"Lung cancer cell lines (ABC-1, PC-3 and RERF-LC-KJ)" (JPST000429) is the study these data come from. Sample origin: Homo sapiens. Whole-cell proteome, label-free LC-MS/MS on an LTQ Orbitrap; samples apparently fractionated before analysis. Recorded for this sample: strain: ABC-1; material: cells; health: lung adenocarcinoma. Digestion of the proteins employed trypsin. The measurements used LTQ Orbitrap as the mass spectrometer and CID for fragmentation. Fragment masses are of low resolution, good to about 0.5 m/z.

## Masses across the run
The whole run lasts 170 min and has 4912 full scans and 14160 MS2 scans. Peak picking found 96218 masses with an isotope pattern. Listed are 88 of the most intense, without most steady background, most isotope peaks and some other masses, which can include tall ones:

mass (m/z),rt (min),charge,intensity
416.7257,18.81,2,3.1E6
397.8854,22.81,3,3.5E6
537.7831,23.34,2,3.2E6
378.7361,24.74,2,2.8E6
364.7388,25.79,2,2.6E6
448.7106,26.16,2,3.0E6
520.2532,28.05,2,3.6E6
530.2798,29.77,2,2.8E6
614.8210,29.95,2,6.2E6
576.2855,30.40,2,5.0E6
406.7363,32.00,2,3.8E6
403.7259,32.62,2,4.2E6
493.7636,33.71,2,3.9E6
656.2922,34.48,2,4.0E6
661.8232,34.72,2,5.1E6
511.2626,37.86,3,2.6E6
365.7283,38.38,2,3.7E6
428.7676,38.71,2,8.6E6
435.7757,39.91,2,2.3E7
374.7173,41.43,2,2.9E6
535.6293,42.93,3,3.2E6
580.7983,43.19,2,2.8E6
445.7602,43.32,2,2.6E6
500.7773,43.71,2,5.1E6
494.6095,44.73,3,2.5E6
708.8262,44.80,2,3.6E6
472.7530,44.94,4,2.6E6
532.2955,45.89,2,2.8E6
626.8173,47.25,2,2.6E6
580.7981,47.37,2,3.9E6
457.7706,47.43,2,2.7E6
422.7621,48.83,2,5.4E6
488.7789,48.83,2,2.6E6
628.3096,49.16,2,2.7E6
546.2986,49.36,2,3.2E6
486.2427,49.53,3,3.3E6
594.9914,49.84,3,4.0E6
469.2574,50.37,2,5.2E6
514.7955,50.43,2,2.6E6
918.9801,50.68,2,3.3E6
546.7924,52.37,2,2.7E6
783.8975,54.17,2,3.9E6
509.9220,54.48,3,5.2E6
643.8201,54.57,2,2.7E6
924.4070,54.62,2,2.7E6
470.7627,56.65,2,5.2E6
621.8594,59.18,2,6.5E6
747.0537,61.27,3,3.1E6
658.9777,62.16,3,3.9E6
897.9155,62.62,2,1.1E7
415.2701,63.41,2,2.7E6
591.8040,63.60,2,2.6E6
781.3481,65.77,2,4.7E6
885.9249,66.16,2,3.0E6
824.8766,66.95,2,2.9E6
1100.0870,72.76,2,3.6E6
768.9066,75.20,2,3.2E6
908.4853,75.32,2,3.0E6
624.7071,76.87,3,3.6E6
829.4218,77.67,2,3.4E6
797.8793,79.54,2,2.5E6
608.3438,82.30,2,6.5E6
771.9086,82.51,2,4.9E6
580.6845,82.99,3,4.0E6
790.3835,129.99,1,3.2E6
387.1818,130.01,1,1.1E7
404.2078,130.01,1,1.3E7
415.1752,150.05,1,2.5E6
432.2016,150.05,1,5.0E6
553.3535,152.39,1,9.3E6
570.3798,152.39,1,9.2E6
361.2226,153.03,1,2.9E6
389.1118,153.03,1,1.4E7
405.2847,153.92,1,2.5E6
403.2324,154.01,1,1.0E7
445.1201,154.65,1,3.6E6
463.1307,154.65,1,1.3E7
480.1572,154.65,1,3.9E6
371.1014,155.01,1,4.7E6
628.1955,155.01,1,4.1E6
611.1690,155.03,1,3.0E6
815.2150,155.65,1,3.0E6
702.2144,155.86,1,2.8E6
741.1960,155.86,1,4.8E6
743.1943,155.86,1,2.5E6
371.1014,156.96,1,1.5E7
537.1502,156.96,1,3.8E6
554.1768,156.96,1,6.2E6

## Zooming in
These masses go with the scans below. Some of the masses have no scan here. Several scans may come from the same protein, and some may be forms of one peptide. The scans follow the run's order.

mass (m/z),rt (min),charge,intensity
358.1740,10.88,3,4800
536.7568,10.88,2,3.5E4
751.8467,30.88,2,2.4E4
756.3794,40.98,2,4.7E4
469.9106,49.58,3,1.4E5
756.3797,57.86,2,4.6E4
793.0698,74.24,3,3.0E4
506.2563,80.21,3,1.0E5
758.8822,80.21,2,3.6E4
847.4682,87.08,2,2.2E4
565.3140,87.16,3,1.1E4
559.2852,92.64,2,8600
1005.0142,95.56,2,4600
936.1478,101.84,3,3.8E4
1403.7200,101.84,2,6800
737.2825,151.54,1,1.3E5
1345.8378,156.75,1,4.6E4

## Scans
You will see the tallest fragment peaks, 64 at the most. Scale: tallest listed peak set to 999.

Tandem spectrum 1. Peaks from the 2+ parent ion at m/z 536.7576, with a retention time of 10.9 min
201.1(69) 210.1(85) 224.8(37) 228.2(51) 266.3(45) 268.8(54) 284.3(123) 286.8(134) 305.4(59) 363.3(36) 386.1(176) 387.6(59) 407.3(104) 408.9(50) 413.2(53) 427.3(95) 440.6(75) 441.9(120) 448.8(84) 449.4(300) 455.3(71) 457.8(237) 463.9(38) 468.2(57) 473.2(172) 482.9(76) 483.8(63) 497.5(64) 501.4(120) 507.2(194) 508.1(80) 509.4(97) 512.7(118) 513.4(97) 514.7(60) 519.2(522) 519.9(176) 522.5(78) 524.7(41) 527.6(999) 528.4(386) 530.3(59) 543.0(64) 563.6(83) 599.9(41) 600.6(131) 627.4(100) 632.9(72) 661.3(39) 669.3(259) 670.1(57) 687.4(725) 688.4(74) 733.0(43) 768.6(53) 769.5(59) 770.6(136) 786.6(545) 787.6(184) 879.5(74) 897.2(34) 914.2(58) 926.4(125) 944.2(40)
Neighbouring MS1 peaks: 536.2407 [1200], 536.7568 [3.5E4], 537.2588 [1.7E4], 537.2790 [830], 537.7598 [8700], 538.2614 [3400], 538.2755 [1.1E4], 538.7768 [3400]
Peptide: ASQVSNSDHK - confident
Source protein: N-terminal kinase-like protein (SCYL1, Q96KG9)
Peaks accounted for: 284.3 is y2 | 386.1 is b4 | 455.3 is b5-H2O | 457.8 is y8++ | 468.2 is y4-H2O | 473.2 is b5 | 501.4 is y9++ | 527.6 is prec-H2O++ | 600.6 is y5 | 669.3 is y6-H2O | 687.4 is y6 | 688.4 is y6 M+1 | 786.6 is y7 | 787.6 is y7 M+1 | 926.4 is b9

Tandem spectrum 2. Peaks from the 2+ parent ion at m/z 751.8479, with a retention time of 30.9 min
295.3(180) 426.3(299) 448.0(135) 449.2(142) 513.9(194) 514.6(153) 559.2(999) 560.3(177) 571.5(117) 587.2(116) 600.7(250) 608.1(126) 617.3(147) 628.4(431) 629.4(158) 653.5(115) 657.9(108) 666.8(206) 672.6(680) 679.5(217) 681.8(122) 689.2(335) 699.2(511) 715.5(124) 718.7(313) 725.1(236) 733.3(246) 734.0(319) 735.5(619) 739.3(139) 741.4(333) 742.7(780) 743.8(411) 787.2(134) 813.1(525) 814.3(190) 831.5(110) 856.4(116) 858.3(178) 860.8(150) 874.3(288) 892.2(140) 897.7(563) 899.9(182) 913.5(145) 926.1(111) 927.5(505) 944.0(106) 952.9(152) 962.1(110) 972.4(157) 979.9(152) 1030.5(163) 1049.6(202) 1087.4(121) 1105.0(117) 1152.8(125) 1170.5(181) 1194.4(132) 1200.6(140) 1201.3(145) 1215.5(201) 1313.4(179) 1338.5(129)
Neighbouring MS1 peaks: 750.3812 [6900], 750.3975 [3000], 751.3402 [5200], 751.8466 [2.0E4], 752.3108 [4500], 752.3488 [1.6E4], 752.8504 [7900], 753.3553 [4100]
Peptide: QC[+71.0371]VENADLPEGEK - probable
Source protein: 26S proteasome non-ATPase regulatory subunit 1 (PSMD1, Q99460)
Peaks accounted for: 559.2 is y5 | 560.3 is y5 M+1 | 617.3 is a5 | 672.6 is y6 | 699.2 is b6-NH3 | 742.7 is prec-H2O++ | 787.2 is y7 | 831.5 is b7 | 858.3 is y8 | 972.4 is y9 | 1170.5 is b10 | 1200.6 is y11 | 1338.5 is b12-H2O

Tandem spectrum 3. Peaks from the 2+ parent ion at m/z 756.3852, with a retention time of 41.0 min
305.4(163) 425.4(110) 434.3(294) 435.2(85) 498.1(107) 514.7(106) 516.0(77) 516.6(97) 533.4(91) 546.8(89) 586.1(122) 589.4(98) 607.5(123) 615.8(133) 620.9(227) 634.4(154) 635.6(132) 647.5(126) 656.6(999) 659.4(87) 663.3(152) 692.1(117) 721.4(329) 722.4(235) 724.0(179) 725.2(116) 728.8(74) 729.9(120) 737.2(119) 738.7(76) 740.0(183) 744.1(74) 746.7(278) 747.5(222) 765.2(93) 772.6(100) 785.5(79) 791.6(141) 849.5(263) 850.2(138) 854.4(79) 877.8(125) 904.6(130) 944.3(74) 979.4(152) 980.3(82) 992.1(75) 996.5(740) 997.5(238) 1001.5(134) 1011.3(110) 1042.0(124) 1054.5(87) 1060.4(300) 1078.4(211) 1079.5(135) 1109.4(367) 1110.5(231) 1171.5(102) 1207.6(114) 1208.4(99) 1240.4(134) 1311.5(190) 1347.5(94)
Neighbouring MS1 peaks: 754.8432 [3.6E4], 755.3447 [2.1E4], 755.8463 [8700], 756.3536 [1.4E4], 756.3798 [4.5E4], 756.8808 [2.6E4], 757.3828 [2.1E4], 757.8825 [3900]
Peptide: TVAMLM(+15.99)QSTVESAK - confident
Source protein: C-1-tetrahydrofolate synthase, cytoplasmic (MTHFD1, P11586)
Peaks accounted for: 305.4 is y3 | 425.4 is y8++ | 434.3 is y4 | 435.2 is y4 M+1 | 533.4 is y5 | 620.9 is y11++ | 634.4 is y6 | 656.6 is y12++ | 663.3 is b6 | 721.4 is y7 | 791.6 is b7 | 849.5 is y8 | 979.4 is b9 | 980.3 is b9 M+1 | 996.5 is y9 | 997.5 is y9 M+1 | 1060.4 is b10-H2O | 1078.4 is b10 | 1079.5 is b10 M+1 | 1109.4 is y10 | 1110.5 is y10 M+1 | 1207.6 is b11 | 1311.5 is y12 | 1347.5 is b13-H2O

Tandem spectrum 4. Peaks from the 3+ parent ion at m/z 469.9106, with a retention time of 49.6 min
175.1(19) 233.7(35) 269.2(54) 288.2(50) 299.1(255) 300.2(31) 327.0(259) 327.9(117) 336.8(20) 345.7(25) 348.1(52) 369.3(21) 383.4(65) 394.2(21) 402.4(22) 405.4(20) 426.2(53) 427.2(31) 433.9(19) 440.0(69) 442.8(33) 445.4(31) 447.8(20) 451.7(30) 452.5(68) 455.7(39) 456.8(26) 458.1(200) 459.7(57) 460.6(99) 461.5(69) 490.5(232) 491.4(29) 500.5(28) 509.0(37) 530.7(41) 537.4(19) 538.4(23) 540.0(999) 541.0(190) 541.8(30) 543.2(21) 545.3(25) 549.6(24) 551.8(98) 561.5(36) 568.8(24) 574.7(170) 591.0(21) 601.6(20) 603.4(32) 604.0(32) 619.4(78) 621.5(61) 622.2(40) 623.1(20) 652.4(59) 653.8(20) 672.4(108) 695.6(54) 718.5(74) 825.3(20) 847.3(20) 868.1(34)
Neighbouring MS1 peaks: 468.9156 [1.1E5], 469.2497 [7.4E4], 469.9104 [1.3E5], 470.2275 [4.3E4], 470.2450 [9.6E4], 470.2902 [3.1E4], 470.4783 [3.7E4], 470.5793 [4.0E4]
Peptide: SNNSTGTAITLNSK - likely / KLDDFVETGDIR - unlikely
Source protein: Protein FAM135A (FAM135A, Q9P2D6), if the peptide is right
Fragments explained for the leading candidate: 299.1 is b3-NH3 | 348.1 is y3

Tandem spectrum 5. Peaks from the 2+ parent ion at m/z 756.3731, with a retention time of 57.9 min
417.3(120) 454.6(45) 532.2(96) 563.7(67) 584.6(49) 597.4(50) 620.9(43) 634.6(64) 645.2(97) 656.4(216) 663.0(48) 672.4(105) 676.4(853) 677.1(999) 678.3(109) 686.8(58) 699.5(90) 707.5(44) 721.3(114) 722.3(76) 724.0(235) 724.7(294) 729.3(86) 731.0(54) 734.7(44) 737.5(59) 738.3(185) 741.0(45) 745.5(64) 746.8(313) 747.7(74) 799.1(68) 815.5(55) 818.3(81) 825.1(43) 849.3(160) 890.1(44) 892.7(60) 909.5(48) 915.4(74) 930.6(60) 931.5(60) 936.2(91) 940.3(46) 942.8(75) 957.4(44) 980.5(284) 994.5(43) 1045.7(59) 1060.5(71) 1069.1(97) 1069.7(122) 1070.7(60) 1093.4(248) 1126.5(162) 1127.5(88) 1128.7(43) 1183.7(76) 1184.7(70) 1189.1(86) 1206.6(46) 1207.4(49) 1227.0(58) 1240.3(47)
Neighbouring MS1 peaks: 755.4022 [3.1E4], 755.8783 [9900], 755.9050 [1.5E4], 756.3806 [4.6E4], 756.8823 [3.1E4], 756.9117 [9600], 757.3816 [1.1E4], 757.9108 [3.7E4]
Same precursor as scan 3, but 17 min later. A modification may sit on another residue here, which would move the fragments between the two sites. The peaks in common include scan 3's b11, y7, y8 and y12++.
Peptide: TVAM(+15.99)LMQSTVESAK - probable
Source protein: C-1-tetrahydrofolate synthase, cytoplasmic (MTHFD1, P11586)
Peaks accounted for: 532.2 is b5 | 645.2 is b6-H2O | 656.4 is y12++ | 721.3 is y7 | 849.3 is y8 | 980.5 is y9 | 1060.5 is b10-H2O | 1093.4 is y10 | 1207.4 is b11

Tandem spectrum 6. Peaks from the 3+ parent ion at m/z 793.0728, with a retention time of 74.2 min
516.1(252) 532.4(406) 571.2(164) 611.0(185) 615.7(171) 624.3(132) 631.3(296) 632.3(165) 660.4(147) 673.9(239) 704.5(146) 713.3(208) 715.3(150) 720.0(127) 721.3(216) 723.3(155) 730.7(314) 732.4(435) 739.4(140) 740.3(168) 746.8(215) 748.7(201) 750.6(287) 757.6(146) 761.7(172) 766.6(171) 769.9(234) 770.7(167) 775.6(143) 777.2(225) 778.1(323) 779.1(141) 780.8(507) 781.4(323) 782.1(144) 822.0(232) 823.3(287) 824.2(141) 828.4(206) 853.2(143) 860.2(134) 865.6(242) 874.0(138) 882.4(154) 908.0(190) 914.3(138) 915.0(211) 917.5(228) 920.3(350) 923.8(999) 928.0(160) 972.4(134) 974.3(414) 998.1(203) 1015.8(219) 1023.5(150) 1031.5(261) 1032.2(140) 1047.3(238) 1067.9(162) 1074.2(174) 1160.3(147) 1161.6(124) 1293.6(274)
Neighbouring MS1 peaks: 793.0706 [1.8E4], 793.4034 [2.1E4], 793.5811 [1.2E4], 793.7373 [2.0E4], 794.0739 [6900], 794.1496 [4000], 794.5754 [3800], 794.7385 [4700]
Peptide: IVGAPMHDLLLWNNATVTTC[+71.0371]H - possible
Source protein: C-1-tetrahydrofolate synthase, cytoplasmic (MTHFD1, P11586), if the peptide is right
Peaks accounted for: 532.4 is y4 | 631.3 is y5 | 730.7 is b13++ | 732.4 is y6 | 874.0 is b16++ | 917.5 is y8 | 923.8 is b17++ | 974.3 is b18++ | 1031.5 is y9

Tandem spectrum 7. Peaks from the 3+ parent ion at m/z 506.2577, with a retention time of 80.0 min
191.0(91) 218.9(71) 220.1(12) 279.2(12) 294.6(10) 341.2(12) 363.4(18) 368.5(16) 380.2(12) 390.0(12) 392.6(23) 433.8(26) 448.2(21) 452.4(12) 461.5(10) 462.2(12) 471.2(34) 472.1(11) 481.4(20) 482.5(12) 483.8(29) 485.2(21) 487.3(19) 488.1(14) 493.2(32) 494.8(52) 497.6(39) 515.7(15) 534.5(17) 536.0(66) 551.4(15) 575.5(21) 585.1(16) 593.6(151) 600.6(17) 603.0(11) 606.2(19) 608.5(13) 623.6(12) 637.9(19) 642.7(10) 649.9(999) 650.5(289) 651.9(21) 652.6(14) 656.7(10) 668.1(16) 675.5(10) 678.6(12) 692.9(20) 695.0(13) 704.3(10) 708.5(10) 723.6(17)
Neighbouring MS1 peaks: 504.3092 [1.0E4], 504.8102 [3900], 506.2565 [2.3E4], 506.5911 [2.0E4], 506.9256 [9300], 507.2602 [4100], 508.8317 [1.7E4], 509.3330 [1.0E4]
Peptide: GMKLYGSSGISSMAK - probable
Source protein: Protocadherin Fat 1 (FAT1, Q14517)
Peaks accounted for: 497.6 is b10++ | 650.5 is b13++

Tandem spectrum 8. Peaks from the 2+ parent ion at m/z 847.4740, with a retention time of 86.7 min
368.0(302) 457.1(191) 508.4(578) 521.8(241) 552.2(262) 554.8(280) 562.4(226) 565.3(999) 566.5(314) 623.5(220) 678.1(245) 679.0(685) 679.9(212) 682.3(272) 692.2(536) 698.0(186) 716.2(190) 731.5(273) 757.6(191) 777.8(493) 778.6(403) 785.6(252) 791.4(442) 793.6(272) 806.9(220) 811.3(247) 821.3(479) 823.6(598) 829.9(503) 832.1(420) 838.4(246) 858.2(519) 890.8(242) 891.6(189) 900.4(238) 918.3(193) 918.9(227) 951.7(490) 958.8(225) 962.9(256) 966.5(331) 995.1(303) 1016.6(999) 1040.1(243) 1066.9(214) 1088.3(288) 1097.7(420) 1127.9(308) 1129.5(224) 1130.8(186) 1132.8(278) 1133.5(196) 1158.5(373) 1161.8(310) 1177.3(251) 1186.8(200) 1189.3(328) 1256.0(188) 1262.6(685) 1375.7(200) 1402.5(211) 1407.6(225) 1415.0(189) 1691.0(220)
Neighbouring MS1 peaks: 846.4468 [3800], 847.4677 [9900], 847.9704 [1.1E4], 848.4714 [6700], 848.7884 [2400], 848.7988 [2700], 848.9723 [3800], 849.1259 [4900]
Peptide: YPTAEEILVLGGYLR - probable
Source protein: Phostensin (PPP1R18, Q6NYC8)
Peaks accounted for: 508.4 is y4 | 562.4 is b5 | 565.3 is y5 | 566.5 is y5 M+1 | 777.8 is y7 | 838.4 is prec-H2O++ | 890.8 is y8 | 1016.6 is b9 | 1129.5 is b10 | 1132.8 is y10 | 1186.8 is b11

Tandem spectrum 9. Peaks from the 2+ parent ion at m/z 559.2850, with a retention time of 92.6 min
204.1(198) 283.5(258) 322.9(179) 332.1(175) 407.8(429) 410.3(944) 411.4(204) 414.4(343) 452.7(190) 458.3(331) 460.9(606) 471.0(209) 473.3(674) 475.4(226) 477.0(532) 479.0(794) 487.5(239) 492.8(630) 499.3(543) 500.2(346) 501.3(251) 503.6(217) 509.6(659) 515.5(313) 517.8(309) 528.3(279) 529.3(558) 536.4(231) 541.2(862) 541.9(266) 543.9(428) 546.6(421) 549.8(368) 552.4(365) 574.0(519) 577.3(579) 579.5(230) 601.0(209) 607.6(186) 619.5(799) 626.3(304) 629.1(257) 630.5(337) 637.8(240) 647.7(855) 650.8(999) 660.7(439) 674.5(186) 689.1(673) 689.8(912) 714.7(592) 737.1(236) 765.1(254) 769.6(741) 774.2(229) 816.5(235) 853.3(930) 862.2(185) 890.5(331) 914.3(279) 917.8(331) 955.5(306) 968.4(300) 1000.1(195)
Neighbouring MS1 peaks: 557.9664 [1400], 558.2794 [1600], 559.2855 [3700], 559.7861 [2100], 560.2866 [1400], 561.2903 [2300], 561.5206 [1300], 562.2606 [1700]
Peptide: unidentified

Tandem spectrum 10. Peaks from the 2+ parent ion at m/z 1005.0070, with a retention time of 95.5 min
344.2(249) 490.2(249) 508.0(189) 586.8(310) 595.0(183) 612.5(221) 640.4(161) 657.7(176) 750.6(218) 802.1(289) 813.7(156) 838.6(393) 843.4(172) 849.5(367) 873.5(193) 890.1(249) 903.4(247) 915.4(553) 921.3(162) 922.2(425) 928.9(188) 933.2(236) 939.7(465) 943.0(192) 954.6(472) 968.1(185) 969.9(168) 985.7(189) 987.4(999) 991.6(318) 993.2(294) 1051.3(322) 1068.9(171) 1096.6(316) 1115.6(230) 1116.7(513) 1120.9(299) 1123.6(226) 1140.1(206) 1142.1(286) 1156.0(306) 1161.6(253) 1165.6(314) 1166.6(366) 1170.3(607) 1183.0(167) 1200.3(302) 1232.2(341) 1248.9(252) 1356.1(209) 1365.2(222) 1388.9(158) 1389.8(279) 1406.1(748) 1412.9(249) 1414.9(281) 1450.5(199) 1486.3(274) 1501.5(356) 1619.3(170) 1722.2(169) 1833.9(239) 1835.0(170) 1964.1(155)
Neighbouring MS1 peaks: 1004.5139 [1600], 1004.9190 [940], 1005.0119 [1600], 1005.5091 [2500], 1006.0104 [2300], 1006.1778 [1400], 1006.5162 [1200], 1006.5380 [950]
Peptide: no reliable match

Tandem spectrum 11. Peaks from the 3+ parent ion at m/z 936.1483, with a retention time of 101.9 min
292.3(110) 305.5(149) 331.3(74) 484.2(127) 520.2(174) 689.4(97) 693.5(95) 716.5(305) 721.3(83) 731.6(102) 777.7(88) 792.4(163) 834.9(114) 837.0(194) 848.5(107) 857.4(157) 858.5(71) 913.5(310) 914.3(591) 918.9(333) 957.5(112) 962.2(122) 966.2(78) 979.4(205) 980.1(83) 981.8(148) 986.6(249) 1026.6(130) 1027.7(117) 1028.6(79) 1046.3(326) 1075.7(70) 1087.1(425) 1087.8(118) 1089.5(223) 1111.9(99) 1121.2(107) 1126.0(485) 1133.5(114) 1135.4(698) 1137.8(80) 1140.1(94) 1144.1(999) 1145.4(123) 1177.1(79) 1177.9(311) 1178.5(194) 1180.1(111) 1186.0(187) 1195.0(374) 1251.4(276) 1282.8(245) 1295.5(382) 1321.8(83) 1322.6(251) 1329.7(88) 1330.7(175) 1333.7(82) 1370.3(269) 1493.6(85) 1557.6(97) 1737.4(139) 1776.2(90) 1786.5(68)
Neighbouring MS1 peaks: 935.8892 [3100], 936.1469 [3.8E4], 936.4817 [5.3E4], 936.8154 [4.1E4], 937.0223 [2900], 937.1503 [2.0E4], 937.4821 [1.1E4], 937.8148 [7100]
Peptide: ASFITPVPGGVGPMTVAMLMQSTVESAK - probable
Source protein: C-1-tetrahydrofolate synthase, cytoplasmic (MTHFD1, P11586)
Peaks accounted for: 520.2 is b5 | 716.5 is b7 | 721.3 is y7 | 792.4 is b17++ | 848.5 is b18-H2O++ | 857.4 is b18++ | 914.3 is b19++ | 979.4 is b20++ | 1026.6 is b11 | 1046.3 is y21++ | 1075.7 is y10-H2O | 1087.1 is b22++ | 1137.8 is b23++ | 1144.1 is y23++ | 1177.9 is b24-H2O++ | 1195.0 is y24++ | 1251.4 is y25++ or b25++ | 1295.5 is y12 | 1321.8 is b27-H2O++ | 1330.7 is b27++

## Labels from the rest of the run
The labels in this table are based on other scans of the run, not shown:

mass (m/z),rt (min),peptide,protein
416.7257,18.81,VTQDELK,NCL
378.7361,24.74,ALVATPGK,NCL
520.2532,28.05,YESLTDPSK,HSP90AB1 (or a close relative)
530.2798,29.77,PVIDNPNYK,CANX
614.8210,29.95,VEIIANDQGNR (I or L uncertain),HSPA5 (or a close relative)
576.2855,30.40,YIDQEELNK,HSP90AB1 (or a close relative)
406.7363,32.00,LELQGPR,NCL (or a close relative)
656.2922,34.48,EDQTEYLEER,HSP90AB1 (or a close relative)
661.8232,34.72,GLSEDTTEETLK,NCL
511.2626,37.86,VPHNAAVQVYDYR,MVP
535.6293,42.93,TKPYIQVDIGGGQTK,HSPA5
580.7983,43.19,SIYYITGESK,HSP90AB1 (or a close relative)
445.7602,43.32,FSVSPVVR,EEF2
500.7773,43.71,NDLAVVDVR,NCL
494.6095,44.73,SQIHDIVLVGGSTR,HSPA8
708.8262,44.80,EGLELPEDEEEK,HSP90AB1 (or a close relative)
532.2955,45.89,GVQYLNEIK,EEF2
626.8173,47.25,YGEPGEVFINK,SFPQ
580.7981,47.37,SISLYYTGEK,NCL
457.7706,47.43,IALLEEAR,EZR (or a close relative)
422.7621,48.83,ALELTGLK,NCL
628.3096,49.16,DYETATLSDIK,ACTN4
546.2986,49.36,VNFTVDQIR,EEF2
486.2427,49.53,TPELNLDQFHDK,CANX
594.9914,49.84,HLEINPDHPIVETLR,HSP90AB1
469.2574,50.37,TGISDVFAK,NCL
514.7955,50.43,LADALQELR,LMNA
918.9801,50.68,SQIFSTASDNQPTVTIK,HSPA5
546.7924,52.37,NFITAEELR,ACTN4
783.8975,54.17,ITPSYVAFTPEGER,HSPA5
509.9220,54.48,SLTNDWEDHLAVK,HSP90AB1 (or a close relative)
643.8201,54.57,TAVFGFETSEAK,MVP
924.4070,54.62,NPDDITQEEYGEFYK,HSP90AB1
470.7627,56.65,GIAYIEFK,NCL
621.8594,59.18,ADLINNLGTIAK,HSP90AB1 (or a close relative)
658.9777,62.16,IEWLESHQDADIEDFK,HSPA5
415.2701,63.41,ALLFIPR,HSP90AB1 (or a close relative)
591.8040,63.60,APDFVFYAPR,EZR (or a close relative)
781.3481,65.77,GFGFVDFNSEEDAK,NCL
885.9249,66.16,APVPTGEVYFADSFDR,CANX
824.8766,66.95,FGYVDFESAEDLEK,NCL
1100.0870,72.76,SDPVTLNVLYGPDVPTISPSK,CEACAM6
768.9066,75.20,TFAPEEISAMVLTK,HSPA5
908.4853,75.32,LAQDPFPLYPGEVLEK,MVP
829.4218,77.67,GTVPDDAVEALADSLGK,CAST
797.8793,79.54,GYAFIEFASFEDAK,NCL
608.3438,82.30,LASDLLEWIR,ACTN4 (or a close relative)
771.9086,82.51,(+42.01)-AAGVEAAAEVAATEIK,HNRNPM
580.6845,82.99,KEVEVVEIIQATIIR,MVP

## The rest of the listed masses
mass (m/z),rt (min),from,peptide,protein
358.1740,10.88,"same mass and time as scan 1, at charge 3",ASQVSNSDHK,SCYL1
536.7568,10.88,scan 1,ASQVSNSDHK,SCYL1
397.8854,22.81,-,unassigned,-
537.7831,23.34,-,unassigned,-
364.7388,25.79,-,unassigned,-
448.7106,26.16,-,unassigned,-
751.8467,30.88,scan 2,QC[+71.0371]VENADLPEGEK,PSMD1
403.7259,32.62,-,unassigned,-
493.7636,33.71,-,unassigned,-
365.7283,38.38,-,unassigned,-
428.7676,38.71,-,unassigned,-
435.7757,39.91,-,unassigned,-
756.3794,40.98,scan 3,TVAMLM(+15.99)QSTVESAK,MTHFD1
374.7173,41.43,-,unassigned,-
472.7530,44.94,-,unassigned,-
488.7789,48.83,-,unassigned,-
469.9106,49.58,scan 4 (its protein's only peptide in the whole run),SNNSTGTAITLNSK (uncertain),"FAM135A, if the peptide is right (rests on one peptide)"
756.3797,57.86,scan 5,TVAM(+15.99)LMQSTVESAK,MTHFD1
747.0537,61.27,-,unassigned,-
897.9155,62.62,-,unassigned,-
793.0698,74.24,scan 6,IVGAPMHDLLLWNNATVTTC[+71.0371]H (uncertain),"MTHFD1, if the peptide is right"
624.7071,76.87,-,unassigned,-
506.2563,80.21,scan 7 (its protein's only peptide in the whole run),GMKLYGSSGISSMAK,FAT1 (rests on one peptide)
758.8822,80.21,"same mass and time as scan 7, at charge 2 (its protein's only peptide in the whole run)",GMKLYGSSGISSMAK,FAT1 (rests on one peptide)
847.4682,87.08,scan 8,YPTAEEILVLGGYLR,PPP1R18
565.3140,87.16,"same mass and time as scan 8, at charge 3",YPTAEEILVLGGYLR,PPP1R18
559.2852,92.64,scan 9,unassigned,-
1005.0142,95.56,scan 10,unassigned,-
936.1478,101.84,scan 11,ASFITPVPGGVGPMTVAMLMQSTVESAK,MTHFD1
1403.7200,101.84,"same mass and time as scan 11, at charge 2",ASFITPVPGGVGPMTVAMLMQSTVESAK,MTHFD1
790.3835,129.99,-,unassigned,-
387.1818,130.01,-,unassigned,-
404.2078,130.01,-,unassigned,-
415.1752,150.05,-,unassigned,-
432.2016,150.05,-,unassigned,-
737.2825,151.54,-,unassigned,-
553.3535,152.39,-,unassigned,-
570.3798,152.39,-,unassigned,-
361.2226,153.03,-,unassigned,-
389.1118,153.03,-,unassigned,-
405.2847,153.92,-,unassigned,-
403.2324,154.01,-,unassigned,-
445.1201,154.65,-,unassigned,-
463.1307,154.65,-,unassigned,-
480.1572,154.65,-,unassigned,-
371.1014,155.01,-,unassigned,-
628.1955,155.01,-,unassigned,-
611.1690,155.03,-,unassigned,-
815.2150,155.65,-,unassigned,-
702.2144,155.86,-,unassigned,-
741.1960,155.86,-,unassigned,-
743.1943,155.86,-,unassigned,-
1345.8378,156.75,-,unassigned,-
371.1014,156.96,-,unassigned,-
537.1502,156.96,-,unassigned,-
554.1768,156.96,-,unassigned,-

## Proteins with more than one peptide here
- Scans 3, 5 and 11: 2 peptides of C-1-tetrahydrofolate synthase, cytoplasmic (MTHFD1, P11586). These scans cover residues 265-292 of its 935 residues. Scan 6 may belong here too.